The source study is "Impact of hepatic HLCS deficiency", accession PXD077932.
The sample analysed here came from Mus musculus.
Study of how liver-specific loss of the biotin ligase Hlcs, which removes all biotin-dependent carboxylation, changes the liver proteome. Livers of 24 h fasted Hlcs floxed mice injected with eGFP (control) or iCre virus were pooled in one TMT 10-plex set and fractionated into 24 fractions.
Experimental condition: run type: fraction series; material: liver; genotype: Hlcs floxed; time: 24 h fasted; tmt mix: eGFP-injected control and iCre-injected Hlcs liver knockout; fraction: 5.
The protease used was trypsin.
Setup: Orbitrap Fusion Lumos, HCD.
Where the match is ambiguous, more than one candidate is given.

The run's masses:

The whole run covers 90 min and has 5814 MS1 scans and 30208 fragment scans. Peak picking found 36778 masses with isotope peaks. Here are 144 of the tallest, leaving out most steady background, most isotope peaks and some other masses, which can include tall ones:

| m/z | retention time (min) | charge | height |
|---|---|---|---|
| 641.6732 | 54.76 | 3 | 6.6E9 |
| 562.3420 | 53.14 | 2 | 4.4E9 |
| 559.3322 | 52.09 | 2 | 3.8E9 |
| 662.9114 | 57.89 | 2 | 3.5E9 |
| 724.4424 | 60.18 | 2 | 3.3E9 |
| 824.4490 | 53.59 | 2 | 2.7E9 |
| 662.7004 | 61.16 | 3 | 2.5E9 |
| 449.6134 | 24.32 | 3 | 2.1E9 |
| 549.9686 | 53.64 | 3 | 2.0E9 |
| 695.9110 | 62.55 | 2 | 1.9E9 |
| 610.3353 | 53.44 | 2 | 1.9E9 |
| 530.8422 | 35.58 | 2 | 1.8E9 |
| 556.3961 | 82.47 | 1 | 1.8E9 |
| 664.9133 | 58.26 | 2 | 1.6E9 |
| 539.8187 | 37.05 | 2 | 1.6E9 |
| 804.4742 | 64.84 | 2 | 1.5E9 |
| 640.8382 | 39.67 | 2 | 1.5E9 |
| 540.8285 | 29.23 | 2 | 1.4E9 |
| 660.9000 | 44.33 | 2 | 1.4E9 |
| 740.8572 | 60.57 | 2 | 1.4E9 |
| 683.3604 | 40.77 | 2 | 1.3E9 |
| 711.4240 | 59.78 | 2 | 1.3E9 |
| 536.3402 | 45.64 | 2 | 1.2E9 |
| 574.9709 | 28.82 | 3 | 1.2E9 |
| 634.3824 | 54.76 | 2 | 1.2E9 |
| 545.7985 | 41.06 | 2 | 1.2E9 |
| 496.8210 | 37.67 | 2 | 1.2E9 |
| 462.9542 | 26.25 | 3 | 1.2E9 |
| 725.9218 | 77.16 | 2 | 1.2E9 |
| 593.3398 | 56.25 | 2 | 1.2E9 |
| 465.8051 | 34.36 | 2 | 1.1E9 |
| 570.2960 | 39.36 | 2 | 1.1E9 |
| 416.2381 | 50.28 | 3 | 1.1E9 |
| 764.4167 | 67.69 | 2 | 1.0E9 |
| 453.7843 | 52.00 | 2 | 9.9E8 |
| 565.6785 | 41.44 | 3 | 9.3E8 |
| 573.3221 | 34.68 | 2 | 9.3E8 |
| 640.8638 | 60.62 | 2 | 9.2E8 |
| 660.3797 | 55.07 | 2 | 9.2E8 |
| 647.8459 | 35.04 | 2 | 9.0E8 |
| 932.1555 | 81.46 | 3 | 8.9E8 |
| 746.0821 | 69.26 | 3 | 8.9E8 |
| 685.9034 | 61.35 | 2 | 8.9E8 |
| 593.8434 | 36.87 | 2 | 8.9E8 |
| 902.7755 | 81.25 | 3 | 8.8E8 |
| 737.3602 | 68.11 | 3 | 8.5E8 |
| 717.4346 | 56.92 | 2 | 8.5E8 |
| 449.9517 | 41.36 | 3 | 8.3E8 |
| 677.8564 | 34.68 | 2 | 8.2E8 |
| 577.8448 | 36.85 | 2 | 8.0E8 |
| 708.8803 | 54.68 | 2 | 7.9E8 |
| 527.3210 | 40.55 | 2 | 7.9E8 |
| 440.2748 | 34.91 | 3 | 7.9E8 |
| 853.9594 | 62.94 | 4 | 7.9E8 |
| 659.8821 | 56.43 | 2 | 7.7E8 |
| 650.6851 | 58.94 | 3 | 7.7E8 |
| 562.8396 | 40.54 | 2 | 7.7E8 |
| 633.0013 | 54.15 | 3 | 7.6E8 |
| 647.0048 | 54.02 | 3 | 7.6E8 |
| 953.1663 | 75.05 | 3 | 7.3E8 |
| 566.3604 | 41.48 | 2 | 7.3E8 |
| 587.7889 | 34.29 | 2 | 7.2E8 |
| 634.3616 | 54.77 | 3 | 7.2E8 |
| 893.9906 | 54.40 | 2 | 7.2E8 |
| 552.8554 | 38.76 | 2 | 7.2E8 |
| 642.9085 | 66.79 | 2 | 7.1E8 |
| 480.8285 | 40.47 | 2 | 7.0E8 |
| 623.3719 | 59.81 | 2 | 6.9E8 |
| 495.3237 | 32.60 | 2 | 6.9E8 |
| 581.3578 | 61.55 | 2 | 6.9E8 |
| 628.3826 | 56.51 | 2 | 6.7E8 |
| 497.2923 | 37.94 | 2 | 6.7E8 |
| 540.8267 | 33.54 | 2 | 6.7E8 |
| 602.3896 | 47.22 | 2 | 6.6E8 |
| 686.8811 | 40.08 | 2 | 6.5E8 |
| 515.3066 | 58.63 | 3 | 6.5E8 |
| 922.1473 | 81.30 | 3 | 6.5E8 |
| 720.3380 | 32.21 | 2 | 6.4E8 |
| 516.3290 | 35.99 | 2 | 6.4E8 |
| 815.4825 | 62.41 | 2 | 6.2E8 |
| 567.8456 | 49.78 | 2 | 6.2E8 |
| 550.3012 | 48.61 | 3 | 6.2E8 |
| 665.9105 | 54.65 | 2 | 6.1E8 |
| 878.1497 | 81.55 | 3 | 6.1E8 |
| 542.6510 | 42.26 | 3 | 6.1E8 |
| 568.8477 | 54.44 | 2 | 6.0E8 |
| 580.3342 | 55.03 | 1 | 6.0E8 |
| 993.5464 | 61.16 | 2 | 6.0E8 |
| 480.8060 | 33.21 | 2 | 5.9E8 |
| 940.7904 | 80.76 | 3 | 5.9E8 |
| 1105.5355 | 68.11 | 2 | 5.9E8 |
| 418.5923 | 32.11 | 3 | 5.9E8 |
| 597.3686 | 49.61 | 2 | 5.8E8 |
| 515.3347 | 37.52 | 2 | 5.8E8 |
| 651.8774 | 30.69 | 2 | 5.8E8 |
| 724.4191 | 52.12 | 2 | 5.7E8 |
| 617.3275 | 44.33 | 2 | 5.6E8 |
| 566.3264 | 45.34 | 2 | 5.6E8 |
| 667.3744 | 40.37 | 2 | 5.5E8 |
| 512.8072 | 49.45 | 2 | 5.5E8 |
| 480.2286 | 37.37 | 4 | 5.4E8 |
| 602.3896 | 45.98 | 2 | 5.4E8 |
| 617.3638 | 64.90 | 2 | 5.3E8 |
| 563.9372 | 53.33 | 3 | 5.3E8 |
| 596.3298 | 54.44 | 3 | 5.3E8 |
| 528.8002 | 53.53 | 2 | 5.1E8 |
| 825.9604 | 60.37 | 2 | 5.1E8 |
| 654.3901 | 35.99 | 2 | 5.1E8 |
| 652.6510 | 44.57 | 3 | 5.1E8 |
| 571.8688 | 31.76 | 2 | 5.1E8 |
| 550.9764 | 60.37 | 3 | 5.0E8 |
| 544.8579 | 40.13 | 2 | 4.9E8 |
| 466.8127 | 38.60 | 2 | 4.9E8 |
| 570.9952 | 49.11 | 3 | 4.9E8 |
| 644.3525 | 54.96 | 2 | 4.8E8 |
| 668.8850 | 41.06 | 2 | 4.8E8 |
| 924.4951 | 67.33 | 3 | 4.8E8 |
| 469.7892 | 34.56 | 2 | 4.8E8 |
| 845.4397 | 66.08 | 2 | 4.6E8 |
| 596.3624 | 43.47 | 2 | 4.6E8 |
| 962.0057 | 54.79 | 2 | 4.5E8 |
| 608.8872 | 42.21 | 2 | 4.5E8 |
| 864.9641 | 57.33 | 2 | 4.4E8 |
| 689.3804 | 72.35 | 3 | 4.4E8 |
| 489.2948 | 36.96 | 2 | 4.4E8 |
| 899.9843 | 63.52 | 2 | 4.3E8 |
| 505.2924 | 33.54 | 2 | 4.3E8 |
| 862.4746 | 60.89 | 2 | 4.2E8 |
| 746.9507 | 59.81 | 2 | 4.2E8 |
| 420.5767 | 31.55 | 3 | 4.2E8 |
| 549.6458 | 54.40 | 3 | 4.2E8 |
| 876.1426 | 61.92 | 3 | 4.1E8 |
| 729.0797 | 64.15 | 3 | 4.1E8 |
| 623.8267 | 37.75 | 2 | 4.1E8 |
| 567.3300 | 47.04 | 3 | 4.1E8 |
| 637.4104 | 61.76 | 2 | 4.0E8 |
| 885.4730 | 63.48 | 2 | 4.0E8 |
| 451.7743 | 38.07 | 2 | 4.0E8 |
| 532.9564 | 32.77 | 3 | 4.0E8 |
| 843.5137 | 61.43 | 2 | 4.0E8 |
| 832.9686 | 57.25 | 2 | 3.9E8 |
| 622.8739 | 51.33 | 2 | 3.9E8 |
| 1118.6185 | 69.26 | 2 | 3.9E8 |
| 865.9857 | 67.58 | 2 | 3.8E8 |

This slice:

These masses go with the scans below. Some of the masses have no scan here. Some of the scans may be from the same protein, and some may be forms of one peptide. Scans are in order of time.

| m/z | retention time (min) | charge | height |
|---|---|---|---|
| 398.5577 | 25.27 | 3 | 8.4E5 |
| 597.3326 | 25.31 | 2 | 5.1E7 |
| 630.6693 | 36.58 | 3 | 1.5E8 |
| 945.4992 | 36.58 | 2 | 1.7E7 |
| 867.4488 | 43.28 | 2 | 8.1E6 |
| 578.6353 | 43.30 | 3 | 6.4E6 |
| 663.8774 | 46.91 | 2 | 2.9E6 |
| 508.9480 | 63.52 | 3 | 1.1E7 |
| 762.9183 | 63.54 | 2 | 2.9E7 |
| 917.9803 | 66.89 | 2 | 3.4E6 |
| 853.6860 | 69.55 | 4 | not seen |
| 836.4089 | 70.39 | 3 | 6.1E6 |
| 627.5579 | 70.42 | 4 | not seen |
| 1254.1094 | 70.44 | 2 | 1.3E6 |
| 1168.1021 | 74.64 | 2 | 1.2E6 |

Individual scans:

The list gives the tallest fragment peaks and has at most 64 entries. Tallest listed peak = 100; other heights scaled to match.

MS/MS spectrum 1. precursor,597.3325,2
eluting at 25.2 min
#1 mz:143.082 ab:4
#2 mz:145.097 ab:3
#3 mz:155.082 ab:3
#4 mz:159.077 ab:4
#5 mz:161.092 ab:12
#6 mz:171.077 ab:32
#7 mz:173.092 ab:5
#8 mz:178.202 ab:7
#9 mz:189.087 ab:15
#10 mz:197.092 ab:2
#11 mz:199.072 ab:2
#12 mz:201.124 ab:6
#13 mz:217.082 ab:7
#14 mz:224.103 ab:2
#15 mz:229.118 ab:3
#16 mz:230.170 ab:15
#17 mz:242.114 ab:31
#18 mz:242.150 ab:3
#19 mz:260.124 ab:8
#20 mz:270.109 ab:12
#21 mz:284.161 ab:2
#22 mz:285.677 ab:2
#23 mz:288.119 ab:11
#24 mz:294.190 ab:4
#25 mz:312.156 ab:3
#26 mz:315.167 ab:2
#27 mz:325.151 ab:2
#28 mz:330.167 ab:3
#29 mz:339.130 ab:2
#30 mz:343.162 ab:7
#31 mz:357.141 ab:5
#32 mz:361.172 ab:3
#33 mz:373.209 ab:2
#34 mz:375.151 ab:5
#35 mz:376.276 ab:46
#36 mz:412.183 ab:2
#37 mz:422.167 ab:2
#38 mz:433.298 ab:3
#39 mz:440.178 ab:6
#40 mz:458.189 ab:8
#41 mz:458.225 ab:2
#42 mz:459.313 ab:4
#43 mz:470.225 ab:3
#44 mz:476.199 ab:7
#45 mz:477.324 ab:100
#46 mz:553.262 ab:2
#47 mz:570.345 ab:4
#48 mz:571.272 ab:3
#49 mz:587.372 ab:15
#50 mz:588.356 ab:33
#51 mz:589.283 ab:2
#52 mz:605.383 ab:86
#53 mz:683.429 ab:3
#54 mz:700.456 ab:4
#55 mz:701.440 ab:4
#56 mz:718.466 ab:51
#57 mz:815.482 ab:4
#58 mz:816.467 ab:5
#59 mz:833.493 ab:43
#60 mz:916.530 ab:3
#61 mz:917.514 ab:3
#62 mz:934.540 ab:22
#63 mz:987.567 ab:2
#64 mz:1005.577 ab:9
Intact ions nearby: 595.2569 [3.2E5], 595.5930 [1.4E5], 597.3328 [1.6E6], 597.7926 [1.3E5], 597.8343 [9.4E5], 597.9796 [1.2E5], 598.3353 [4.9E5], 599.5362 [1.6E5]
Marked peaks:
376.276	y1
477.324	y2
605.383	y3
718.466	y4
833.493	y5
934.540	y6
1005.577	y7
189.087	b2
260.124	b3
361.172	b4
476.199	b5
589.283	b6
459.313	y2-H2O
587.372	y3-H2O
588.356	y3-NH3
700.456	y4-H2O
701.440	y4-NH3
815.482	y5-H2O
816.467	y5-NH3
916.530	y6-H2O
917.514	y6-NH3
987.567	y7-H2O
171.077	b2-H2O
242.114	b3-H2O
343.162	b4-H2O
458.189	b5-H2O
571.272	b6-H2O
161.092	a2
145.097	int. AT-CO
155.082	int. AT-H2O
159.077	int. SA
173.092	int. AT
199.072	int. TD-H2O
201.124	int. DL-CO
217.082	int. TD
229.118	int. DL
242.150	int. LQ
270.109	int. ATD-H2O
288.119	int. ATD
312.156	int. TDL-H2O
330.167	int. TDL
375.151	int. SATD
458.225	int. TDLQ
230.170	tag ion
Likeliest peptide: TSATDLQTK[TMT6plex]
Confidence: 99%
Other contenders: none in contention

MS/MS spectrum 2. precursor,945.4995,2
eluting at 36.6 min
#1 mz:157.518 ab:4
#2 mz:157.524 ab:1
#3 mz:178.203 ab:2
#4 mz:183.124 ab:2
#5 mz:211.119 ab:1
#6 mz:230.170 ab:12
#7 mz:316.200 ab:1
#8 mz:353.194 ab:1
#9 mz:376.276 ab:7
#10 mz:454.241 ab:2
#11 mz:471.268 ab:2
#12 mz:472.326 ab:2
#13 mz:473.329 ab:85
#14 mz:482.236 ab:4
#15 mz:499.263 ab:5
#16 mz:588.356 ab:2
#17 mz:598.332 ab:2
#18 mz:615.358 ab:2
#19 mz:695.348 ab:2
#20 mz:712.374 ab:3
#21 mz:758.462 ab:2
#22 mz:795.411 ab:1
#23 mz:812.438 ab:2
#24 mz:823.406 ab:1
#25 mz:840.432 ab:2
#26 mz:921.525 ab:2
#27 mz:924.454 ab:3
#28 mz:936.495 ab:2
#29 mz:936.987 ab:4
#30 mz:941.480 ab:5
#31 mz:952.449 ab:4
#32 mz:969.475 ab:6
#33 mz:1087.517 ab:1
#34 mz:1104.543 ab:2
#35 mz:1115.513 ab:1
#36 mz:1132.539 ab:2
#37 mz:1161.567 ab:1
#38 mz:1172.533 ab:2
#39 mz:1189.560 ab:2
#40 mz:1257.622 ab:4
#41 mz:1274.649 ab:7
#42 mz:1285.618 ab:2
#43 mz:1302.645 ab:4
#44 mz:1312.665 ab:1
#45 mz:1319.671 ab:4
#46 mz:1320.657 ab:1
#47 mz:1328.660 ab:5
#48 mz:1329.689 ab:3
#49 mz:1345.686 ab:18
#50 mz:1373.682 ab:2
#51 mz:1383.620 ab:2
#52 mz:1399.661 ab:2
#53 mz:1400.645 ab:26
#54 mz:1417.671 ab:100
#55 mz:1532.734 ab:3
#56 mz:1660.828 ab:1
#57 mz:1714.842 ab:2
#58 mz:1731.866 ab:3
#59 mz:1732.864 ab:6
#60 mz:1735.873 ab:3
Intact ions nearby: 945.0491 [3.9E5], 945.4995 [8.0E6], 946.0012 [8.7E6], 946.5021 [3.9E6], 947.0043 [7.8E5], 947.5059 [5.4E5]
Marked peaks:
376.276	y1
473.329	y2
588.356	y3
758.462	y5
921.525	y6
499.263	b5
598.332	b6
712.374	b7
840.432	b8
969.475	b9
1132.539	b10
1189.560	b11
1302.645	b12
1417.671	b13
1274.649	y9-H2O
211.119	b2-NH3
353.194	b4-NH3
482.236	b5-NH3
695.348	b7-NH3
823.406	b8-NH3
952.449	b9-NH3
1115.513	b10-NH3
1172.533	b11-NH3
1285.618	b12-NH3
1399.661	b13-H2O
1400.645	b13-NH3
471.268	a5
812.438	a8
941.480	a9
1104.543	a10
1161.567	a11
936.495	precursor-H2O^2+
936.987	precursor-NH3^2+
230.170	tag ion
Likeliest peptide: RAAAEVNQEYGLDPK[TMT6plex]
Confidence: 99%
Other contenders: none in contention

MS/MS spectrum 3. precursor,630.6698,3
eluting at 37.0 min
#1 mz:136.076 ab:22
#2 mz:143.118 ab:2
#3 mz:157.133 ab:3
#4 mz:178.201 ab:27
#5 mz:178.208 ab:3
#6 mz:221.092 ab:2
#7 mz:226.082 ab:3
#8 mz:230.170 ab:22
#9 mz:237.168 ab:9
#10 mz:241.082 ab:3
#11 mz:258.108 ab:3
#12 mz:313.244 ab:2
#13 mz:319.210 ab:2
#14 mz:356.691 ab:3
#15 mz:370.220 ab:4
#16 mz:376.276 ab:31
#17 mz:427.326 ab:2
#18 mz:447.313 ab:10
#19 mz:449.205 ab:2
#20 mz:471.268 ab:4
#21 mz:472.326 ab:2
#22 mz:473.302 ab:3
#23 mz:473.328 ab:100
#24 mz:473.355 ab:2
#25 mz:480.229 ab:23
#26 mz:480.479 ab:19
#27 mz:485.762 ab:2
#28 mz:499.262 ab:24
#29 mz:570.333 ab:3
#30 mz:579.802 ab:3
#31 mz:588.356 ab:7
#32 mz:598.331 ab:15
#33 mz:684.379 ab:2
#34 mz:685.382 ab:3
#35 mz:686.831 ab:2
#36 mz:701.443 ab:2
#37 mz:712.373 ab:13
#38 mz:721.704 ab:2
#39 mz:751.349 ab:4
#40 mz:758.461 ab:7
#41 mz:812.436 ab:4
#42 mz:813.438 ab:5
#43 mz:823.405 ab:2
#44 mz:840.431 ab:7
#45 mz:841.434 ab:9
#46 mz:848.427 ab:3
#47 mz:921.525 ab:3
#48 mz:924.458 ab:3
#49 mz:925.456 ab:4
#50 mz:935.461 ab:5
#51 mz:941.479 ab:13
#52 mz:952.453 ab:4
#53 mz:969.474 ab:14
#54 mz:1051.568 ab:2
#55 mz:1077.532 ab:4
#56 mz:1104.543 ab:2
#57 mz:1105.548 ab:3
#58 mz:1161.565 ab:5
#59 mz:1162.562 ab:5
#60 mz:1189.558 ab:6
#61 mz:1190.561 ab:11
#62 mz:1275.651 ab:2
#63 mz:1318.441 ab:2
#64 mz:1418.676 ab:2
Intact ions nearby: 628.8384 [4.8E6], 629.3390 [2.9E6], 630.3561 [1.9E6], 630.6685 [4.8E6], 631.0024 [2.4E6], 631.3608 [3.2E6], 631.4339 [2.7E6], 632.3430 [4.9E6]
Same neutral mass as scan 2, at another charge and at about the same time. Recurring here: that scan's b8, b9, b11, y1, y2, y3, y5 and y6.
Marked peaks:
376.276	y1
473.328	y2
237.168	y2^2+
588.356	y3
701.443	y4
758.461	y5
921.525	y6
370.220	b4
499.262	b5
598.331	b6
712.373	b7
356.691	b7^2+
840.431	b8
969.474	b9
1189.558	b11
1275.651	y9-NH3
823.405	b8-NH3
952.453	b9-NH3
471.268	a5
570.333	a6
684.379	a7
812.436	a8
941.479	a9
1161.565	a11
221.092	int. YG
258.108	int. QE
449.205	int. YGLD
136.076	Y immonium
230.170	tag ion
1162.562	a11 isotope
Likeliest peptide: RAAAEVNQEYGLDPK[TMT6plex]
Confidence: 99%
Other contenders: none in contention

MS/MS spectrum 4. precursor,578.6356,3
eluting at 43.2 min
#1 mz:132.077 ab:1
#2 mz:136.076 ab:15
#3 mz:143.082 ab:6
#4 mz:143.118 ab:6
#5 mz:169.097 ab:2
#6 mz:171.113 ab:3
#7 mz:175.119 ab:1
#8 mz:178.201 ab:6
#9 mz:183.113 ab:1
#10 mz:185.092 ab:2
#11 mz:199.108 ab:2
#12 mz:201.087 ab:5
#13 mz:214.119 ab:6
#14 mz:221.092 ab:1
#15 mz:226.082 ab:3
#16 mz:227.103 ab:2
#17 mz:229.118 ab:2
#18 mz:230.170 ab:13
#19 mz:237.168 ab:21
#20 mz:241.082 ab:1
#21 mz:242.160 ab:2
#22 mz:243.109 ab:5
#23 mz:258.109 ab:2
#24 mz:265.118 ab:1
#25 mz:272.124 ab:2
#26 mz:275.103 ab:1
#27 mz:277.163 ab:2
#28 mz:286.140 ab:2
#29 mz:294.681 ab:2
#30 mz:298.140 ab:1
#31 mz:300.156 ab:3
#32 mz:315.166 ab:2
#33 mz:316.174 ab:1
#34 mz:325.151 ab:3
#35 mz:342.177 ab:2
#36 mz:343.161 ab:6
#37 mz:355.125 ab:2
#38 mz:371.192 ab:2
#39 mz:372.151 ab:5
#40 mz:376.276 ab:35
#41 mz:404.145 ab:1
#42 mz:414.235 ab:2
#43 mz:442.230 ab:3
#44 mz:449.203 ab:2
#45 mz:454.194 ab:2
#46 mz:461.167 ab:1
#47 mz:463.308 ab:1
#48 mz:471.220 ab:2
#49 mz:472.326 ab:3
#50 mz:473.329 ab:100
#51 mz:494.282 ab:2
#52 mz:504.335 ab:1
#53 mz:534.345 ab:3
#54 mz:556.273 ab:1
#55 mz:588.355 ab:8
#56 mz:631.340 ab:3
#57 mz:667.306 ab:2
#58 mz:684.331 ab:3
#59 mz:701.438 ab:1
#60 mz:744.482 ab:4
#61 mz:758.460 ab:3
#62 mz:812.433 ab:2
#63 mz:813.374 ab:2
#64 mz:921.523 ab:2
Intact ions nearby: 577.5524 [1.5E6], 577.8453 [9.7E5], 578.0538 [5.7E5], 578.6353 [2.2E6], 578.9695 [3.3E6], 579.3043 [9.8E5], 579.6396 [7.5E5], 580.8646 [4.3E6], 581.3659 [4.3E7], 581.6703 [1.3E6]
Against scan 2, this peptide measures about 156.10 Da lighter. Shared peaks include scan 2's y1, y2, y3, y5 and y6. Shifted by that mass: scan 2's b5 to 343.161 (b4 here), b6 to 442.230 (b5 here), b7 to 556.273 (b6 here), b8 to 684.331 (b7 here), b9 to 813.374 (b8 here).
Marked peaks:
376.276	y1
473.329	y2
237.168	y2^2+
588.355	y3
294.681	y3^2+
701.438	y4
758.460	y5
921.523	y6
143.082	b2
214.119	b3
343.161	b4
442.230	b5
556.273	b6
684.331	b7
813.374	b8
325.151	b4-H2O
667.306	b7-NH3
315.166	a4
414.235	a5
143.118	int. GL-CO
171.113	int. GL
201.087	int. AE
221.092	int. YG
229.118	int. EV
243.109	int. NQ
258.109	int. QE
272.124	int. AAE
286.140	int. GLD
300.156	int. AEV
342.177	int. VNQ
371.192	int. AAEV
372.151	int. NQE
449.203	int. YGLD
471.220	int. EVNQ
136.076	Y immonium
230.170	tag ion
Likeliest peptide: AAAEVNQEYGLDPK[TMT6plex]
Confidence: 99%
Other contenders: none in contention

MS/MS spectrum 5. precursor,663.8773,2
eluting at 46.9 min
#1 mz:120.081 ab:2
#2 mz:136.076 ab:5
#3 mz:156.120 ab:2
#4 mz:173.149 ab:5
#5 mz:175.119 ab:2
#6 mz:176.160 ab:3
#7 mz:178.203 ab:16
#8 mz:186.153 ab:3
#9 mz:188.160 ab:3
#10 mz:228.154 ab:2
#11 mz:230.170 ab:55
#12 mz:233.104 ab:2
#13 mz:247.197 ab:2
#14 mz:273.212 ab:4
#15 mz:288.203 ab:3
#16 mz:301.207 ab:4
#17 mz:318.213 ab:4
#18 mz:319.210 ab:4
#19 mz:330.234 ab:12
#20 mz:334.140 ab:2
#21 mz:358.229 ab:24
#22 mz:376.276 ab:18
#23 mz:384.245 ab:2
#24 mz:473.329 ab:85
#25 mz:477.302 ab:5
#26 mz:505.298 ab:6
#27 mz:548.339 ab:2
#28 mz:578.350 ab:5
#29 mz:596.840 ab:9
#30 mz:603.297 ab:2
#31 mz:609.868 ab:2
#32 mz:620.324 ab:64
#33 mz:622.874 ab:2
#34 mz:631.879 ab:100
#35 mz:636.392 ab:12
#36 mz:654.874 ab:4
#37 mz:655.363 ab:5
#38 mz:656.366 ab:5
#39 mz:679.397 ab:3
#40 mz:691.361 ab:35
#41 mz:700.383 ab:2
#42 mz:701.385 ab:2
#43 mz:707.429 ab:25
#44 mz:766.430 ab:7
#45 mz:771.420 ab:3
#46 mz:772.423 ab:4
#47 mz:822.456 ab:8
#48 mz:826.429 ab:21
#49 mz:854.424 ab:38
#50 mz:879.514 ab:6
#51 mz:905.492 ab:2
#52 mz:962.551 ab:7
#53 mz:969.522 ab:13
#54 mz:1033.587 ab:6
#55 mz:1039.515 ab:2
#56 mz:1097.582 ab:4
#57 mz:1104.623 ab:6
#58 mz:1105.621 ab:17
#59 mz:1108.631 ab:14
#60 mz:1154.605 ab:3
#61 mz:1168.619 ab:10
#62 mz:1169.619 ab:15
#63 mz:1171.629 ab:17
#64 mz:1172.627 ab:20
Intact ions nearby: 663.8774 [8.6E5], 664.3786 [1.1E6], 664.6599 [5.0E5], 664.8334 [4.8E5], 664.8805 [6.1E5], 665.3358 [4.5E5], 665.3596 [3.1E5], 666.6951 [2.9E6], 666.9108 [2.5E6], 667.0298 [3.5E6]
Marked peaks:
376.276	y1
473.329	y2
636.392	y3
707.429	y4
822.456	y5
969.522	y6
358.229	b1
505.298	b2
620.324	b3
691.361	b4
854.424	b5
603.297	b3-NH3
330.234	a1
477.302	a2
826.429	a5
654.874	precursor-H2O^2+
655.363	precursor-NH3^2+
334.140	int. FDA
120.081	F immonium
136.076	Y immonium
230.170	tag ion
Likeliest peptide: [TMT6plex]-QFDAYPK[TMT6plex]
Confidence: 99%
Other contenders: none in contention

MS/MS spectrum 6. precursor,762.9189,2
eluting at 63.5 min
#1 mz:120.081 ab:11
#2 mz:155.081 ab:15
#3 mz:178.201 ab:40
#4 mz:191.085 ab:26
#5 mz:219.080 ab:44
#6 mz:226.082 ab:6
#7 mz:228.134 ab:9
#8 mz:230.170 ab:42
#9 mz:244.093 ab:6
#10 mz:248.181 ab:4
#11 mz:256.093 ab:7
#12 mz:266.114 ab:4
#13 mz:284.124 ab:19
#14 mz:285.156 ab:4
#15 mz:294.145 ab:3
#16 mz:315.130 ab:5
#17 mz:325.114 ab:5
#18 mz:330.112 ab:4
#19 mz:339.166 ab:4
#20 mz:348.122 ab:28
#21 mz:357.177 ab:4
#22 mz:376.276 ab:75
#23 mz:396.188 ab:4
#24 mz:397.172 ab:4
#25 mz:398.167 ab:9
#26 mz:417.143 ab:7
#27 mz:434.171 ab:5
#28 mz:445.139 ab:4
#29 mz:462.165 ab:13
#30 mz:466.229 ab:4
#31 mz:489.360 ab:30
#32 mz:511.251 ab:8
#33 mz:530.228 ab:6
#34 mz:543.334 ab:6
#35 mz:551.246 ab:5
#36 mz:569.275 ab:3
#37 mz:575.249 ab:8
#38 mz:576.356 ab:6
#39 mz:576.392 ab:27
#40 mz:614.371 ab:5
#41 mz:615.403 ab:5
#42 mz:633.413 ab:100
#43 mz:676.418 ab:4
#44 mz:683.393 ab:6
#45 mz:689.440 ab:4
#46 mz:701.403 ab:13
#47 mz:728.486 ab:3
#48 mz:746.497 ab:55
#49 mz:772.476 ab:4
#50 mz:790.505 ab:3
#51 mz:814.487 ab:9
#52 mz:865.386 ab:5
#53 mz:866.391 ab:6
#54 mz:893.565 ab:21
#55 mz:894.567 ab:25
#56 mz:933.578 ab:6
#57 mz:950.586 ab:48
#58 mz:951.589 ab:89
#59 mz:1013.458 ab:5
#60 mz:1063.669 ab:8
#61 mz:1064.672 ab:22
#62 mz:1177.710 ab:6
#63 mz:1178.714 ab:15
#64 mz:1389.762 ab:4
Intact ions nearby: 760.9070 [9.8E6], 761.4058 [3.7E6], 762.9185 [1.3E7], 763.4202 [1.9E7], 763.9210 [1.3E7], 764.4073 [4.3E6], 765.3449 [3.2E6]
Marked peaks:
376.276	y1
489.360	y2
576.392	y3
633.413	y4
746.497	y5
893.565	y6
950.586	y7
1063.669	y8
1177.710	y9
219.080	b2
348.122	b3
462.165	b4
575.249	b5
615.403	y4-H2O
728.486	y5-H2O
155.081	b2-CH4SO
284.124	b3-CH4SO
330.112	b3-H2O
398.167	b4-CH4SO
445.139	b4-NH3
511.251	b5-CH4SO
191.085	a2
434.171	a4
226.082	int. EN-H2O
228.134	int. NL
244.093	int. EN
285.156	int. NLG
315.130	int. AEN
339.166	int. ENL-H2O
357.177	int. ENL
120.081	F immonium
230.170	tag ion
Likeliest peptide: M[Oxidation]AENLGFLGSLK[TMT6plex]
Confidence: 99%
Other contenders: none in contention

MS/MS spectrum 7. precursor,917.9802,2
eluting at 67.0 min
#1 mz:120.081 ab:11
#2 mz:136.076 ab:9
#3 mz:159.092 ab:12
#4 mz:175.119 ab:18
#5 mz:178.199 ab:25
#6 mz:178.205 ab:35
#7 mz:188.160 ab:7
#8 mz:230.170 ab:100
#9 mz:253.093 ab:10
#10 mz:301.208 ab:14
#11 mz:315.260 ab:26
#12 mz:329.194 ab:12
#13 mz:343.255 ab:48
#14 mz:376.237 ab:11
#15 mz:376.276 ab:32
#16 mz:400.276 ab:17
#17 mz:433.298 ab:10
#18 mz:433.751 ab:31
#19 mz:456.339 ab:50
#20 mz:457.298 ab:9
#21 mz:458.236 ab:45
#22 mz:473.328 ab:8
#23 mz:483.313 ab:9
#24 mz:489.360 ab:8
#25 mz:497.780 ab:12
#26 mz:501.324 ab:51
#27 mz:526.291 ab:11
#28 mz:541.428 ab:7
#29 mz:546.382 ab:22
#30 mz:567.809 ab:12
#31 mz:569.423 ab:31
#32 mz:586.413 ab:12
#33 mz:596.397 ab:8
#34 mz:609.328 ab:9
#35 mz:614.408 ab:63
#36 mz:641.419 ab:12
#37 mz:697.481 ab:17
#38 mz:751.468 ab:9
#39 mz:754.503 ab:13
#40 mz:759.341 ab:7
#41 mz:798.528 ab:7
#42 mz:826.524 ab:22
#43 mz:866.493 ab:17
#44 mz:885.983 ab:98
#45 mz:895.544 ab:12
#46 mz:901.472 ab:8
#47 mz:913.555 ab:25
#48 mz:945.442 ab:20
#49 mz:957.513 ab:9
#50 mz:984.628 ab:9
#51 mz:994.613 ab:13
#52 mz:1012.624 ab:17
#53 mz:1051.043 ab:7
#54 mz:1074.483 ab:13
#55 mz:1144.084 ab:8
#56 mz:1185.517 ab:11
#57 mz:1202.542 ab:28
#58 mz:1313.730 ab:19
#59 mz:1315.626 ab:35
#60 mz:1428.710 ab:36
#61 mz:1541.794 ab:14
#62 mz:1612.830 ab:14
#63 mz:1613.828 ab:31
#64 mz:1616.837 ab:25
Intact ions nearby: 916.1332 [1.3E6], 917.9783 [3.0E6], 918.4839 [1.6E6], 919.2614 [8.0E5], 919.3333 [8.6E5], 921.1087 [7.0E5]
Marked peaks:
175.119	y1
343.255	b1
456.339	b2
569.423	b3
697.481	b4
826.524	b5
913.555	b6
1012.624	b7
1313.730	b9
329.194	y3-CH4SO
458.236	y4-CH4SO
759.341	y6-CH4SO
945.442	y8-CH4SO
1074.483	y9-CH4SO
1202.542	y10-CH4SO
1315.626	y11-CH4SO
1428.710	y12-CH4SO
895.544	b6-H2O
994.613	b7-H2O
315.260	a1
541.428	a3
798.528	a5
984.628	a7
885.983	precursor-CH4SO^2+
159.092	W immonium
230.170	tag ion
Likeliest peptide: [TMT6plex]-LLIQESVWDEAM[Oxidation]R
Confidence: 99%
Other contenders: none in contention

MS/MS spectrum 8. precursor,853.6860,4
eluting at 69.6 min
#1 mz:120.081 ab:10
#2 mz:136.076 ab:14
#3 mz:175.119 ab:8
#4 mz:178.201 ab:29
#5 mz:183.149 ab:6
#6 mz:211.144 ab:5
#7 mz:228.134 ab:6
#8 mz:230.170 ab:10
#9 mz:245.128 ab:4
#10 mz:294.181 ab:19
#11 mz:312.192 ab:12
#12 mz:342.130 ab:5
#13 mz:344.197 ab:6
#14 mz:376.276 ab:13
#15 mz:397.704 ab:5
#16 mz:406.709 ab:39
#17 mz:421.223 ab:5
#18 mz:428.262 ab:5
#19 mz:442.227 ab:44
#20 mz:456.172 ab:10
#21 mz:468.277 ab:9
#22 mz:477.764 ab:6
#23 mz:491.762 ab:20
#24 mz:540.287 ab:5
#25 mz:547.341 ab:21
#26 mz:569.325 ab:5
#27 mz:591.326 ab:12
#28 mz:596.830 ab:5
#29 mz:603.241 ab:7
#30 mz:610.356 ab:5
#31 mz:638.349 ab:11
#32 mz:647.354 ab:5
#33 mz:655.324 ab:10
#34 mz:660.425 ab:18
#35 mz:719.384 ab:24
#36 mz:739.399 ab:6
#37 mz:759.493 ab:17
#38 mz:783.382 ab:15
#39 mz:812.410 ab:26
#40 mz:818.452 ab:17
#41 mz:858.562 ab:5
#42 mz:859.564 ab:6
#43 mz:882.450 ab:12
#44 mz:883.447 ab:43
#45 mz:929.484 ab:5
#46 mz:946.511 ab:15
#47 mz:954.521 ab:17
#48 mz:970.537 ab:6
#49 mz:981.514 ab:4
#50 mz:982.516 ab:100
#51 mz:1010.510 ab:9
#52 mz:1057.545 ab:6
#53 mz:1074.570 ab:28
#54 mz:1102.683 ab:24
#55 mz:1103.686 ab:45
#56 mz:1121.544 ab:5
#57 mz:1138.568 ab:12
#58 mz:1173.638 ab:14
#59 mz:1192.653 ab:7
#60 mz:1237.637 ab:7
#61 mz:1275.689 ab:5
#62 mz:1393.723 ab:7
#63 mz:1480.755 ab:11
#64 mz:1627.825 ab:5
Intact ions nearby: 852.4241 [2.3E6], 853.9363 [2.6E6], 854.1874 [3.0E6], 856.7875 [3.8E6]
Marked peaks:
175.119	y1
421.223	y3
655.324	y5
783.382	y6
882.450	y7
1010.510	y8
1138.568	y9
1237.637	y10
468.277	b2
569.325	b3
812.410	b5
406.709	b5^2+
883.447	b6
442.227	b6^2+
982.516	b7
491.762	b7^2+
540.287	b8^2+
1192.653	b9
596.830	b9^2+
647.354	b10^2+
428.262	y4-CH4SO
591.326	y5-CH4SO
719.384	y6-CH4SO
818.452	y7-CH4SO
946.511	y8-CH4SO
1074.570	y9-CH4SO
1121.544	y9-NH3
1173.638	y10-CH4SO
1393.723	y12-CH4SO
1480.755	y13-CH4SO
1627.825	y14-CH4SO
397.704	b5-H2O^2+
1275.689	b10-H2O
638.349	b10-H2O^2+
954.521	a7
183.149	int. PL-CO
211.144	int. PL
228.134	int. VQ
294.181	int. PLT-H2O
312.192	int. PLT
610.356	int. PLTLGQ
120.081	F immonium
136.076	Y immonium
230.170	tag ion
Likeliest peptide: [TMT6plex]-THTQDAVPLTLGQEFSGYVQQVQYAM[Oxidation]VR
Confidence: 99%
Other contenders: none in contention

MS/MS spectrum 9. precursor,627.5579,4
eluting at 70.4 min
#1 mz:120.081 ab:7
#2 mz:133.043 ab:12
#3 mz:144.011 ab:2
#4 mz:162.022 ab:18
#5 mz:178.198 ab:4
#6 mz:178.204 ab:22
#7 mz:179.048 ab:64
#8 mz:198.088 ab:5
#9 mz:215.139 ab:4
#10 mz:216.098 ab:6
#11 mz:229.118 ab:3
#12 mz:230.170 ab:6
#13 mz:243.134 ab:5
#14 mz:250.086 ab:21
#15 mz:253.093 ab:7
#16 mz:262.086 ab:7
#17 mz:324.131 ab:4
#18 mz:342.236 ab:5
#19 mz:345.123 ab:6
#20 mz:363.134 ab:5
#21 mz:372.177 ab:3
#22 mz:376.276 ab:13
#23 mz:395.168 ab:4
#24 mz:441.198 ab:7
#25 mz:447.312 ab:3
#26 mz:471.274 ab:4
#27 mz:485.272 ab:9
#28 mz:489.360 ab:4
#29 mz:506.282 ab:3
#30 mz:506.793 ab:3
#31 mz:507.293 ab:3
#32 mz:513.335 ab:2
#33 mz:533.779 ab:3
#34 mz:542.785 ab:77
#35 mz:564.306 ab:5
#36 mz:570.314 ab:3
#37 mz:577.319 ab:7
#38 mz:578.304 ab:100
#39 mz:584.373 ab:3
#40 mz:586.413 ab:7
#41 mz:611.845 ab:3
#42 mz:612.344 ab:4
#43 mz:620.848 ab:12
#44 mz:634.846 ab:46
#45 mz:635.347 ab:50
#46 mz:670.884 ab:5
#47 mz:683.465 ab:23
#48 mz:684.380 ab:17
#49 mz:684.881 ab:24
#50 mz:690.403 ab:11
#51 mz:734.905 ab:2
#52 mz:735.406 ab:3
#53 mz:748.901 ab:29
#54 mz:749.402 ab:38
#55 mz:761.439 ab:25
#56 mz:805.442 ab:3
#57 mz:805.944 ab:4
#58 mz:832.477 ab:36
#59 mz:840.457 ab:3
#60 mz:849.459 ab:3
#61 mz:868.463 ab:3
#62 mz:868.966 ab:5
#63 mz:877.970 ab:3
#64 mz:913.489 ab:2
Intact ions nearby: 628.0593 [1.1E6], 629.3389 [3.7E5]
Marked peaks:
179.048	y1
250.086	y2
506.282	b2
577.319	b3
690.403	b4
761.439	b5
832.477	b6
485.272	b7^2+
542.785	b8^2+
578.304	b9^2+
634.846	b10^2+
684.380	b11^2+
748.901	b12^2+
805.442	b13^2+
533.779	b8-H2O^2+
868.463	b15-H2O^2+
198.088	int. NT-H2O
215.139	int. EL-CO
216.098	int. NT
229.118	int. VE
243.134	int. EL
253.093	int. HD
262.086	int. M[Oxidation]N
324.131	int. AHD
345.123	int. M[Oxidation]NT-H2O
363.134	int. M[Oxidation]NT
395.168	int. AAHD
120.081	F immonium
133.043	C(cam) immonium
230.170	tag ion
635.347	b10^2+ isotope
684.881	b11^2+ isotope
749.402	b12^2+ isotope
805.944	b13^2+ isotope
868.966	b15-H2O^2+ isotope
Likeliest peptide: [TMT6plex]-FEALAAHDALVELSGAM[Oxidation]NTAAC[Carbamidomethyl]
Confidence: 99%
Other contenders: none in contention

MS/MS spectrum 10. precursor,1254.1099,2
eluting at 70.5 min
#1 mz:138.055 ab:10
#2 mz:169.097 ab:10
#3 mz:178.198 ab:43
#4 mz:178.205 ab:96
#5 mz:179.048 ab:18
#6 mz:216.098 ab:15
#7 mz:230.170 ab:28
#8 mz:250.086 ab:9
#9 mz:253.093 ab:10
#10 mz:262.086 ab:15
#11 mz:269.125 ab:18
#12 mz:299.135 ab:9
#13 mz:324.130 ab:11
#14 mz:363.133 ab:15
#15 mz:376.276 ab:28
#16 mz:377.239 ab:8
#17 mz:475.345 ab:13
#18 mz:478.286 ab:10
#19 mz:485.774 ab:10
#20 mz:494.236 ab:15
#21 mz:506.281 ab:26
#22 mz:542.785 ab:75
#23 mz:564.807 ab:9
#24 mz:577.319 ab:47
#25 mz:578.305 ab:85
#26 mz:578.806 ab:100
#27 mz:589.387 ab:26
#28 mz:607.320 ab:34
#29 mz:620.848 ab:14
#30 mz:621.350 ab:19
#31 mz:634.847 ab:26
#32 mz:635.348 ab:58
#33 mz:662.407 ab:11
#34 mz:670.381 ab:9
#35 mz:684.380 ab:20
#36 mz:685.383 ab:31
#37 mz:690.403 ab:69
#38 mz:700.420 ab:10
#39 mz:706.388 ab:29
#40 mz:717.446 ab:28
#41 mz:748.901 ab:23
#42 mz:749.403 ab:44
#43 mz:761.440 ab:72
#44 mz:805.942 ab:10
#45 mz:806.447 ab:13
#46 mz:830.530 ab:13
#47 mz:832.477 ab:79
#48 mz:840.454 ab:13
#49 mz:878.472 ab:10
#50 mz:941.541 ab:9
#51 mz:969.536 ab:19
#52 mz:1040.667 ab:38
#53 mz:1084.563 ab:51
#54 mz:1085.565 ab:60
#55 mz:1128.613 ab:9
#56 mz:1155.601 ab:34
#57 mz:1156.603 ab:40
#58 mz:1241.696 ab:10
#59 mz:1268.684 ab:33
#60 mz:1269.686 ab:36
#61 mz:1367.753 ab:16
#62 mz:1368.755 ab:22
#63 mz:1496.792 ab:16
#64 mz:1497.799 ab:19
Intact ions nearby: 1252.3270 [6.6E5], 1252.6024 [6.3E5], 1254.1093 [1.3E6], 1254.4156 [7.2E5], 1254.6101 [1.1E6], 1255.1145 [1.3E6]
The same neutral mass as scan 9, at another charge and at about the same time. Shared peaks include scan 9's b3, b4, b5, b6, b11^2+, b12^2+, y1 and y2.
Marked peaks:
179.048	y1
250.086	y2
377.239	b1
506.281	b2
577.319	b3
690.403	b4
761.440	b5
832.477	b6
969.536	b7
1084.563	b8
1155.601	b9
1268.684	b10
1367.753	b11
684.380	b11^2+
1496.792	b12
748.901	b12^2+
478.286	a2
662.407	a4
941.541	a7
216.098	int. SGA
324.130	int. AHD
363.133	int. M[Oxidation]NT
230.170	tag ion
1085.565	b8 isotope
1156.603	b9 isotope
1269.686	b10 isotope
1368.755	b11 isotope
1497.799	b12 isotope
Likeliest peptide: [TMT6plex]-FEALAAHDALVELSGAM[Oxidation]NTAAC[Carbamidomethyl]
Confidence: 99%
Other contenders: none in contention

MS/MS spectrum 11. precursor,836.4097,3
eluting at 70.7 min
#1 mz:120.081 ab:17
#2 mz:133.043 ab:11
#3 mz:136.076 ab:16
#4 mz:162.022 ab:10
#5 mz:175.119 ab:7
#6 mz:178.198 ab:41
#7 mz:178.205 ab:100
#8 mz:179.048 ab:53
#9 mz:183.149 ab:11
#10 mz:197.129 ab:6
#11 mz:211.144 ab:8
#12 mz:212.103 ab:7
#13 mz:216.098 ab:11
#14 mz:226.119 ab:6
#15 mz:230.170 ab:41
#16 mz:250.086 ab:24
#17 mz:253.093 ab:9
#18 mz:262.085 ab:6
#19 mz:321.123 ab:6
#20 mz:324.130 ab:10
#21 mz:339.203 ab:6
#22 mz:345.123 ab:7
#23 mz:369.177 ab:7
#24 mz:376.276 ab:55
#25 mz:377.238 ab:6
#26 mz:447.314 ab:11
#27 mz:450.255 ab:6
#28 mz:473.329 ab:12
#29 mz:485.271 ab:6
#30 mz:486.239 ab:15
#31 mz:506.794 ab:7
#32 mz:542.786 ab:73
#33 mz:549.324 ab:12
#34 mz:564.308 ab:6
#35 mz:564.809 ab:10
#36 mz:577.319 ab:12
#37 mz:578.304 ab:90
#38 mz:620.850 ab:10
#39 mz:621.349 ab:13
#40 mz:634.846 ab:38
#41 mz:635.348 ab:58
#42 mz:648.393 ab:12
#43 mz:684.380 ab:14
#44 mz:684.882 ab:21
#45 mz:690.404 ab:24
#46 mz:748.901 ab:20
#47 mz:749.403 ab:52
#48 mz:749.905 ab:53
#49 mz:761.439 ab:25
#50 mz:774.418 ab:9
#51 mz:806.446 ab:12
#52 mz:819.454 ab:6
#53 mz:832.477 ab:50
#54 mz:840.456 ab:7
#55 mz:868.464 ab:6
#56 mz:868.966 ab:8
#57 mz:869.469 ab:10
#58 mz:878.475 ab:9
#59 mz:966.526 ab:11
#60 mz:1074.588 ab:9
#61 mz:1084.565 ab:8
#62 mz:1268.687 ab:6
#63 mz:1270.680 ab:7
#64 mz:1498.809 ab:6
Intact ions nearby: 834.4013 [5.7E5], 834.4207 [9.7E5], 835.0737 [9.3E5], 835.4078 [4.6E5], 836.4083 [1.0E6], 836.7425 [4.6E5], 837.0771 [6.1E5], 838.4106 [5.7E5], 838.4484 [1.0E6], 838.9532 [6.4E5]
The same neutral mass as scan 10, at another charge and at about the same time. Recurring here: that scan's b5, b6, b8, b10, b11^2+, b12^2+, y1 and y2.
Marked peaks:
179.048	y1
250.086	y2
321.123	y3
377.238	b1
577.319	b3
690.404	b4
761.439	b5
832.477	b6
485.271	b7^2+
1084.565	b8
542.786	b8^2+
578.304	b9^2+
1268.687	b10
634.846	b10^2+
684.380	b11^2+
748.901	b12^2+
868.464	b15-H2O^2+
549.324	a3
216.098	int. SGA
324.130	int. AHD
120.081	F immonium
133.043	C(cam) immonium
230.170	tag ion
635.348	b10^2+ isotope
684.882	b11^2+ isotope
868.966	b15-H2O^2+ isotope
869.469	b15-H2O^2+ 2nd isotope
Likeliest peptide: [TMT6plex]-FEALAAHDALVELSGAM[Oxidation]NTAAC[Carbamidomethyl]
Confidence: 99%
Other contenders: none in contention

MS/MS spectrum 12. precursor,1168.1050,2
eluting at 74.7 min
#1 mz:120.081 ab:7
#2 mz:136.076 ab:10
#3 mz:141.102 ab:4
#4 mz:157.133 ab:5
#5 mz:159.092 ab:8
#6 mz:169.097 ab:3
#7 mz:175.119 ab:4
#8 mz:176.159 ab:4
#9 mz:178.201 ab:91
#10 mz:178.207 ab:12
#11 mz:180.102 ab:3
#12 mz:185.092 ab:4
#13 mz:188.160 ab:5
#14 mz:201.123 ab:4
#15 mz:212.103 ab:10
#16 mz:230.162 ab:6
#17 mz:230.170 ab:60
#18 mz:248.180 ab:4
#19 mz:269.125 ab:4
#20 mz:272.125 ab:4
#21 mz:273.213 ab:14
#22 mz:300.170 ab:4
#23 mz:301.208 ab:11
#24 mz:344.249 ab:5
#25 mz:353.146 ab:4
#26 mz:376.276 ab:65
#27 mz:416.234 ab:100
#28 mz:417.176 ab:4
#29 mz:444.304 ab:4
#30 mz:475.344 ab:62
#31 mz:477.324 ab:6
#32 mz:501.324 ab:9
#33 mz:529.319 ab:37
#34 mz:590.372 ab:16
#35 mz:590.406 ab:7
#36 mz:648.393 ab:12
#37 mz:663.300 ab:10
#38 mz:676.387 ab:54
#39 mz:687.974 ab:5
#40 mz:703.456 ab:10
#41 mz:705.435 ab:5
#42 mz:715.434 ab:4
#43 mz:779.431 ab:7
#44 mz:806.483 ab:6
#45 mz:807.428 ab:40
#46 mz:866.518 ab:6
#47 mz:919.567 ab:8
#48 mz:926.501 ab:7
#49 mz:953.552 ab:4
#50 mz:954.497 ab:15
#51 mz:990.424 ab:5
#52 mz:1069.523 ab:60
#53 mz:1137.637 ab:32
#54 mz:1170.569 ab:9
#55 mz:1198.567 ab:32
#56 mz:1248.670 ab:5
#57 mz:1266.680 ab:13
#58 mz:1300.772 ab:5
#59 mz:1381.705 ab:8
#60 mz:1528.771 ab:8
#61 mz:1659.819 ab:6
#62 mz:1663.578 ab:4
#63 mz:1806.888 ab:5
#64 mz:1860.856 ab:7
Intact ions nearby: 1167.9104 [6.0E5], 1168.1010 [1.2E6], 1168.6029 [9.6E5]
Marked peaks:
376.276	y1
475.344	y2
590.372	y3
703.456	y4
866.518	y5
953.552	y6
1137.637	y8
1266.680	y9
1381.705	y10
1528.771	y11
1659.819	y12
1806.888	y13
301.208	b1
416.234	b2
529.319	b3
676.387	b4
807.428	b5
954.497	b6
1069.523	b7
1198.567	b8
1860.856	b14
1248.670	y9-H2O
273.213	a1
501.324	a3
648.393	a4
779.431	a5
926.501	a6
1170.569	a8
185.092	int. PS
272.125	int. PSS
663.300	int. PSSYLD
120.081	F immonium
136.076	Y immonium
230.170	tag ion
Likeliest peptide: [TMT6plex]-ADIFMFDEPSSYLDVK[TMT6plex]
Confidence: 99%
Other contenders: none in contention

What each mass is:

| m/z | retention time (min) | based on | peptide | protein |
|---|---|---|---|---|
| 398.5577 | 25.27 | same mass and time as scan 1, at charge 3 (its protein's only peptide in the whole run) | TSATDLQTK[TMT6plex] | Bpnt1 (rests on one peptide) |
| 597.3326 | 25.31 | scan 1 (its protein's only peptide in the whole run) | TSATDLQTK[TMT6plex] | Bpnt1 (rests on one peptide) |
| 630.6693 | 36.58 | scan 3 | RAAAEVNQEYGLDPK[TMT6plex] | Fh |
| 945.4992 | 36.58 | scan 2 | RAAAEVNQEYGLDPK[TMT6plex] | Fh |
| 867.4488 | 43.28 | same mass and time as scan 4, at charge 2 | AAAEVNQEYGLDPK[TMT6plex] | Fh |
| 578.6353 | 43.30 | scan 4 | AAAEVNQEYGLDPK[TMT6plex] | Fh |
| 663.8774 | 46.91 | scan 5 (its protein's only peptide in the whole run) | [TMT6plex]-QFDAYPK[TMT6plex] | Ergic3 (rests on one peptide) |
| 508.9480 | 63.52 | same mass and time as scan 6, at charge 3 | M[Oxidation]AENLGFLGSLK[TMT6plex] | Suclg2 |
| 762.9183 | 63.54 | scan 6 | M[Oxidation]AENLGFLGSLK[TMT6plex] | Suclg2 |
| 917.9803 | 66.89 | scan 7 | [TMT6plex]-LLIQESVWDEAM[Oxidation]R | Aldh16a1 |
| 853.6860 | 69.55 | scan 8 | [TMT6plex]-THTQDAVPLTLGQEFSGYVQQVQYAM[Oxidation]VR | Fh |
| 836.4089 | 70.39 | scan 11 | [TMT6plex]-FEALAAHDALVELSGAM[Oxidation]NTAAC[Carbamidomethyl] | Fh |
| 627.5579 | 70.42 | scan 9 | [TMT6plex]-FEALAAHDALVELSGAM[Oxidation]NTAAC[Carbamidomethyl] | Fh |
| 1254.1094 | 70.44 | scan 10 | [TMT6plex]-FEALAAHDALVELSGAM[Oxidation]NTAAC[Carbamidomethyl] | Fh |
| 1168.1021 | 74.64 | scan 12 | [TMT6plex]-ADIFMFDEPSSYLDVK[TMT6plex] | Abce1 |

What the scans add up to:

- Scans 2, 3, 4, 8, 9, 10 and 11: 4 peptides of Fumarate hydratase, mitochondrial (Fh, P97807). These scans cover residues 98-112, 231-258 and 309-330 of its 507 residues.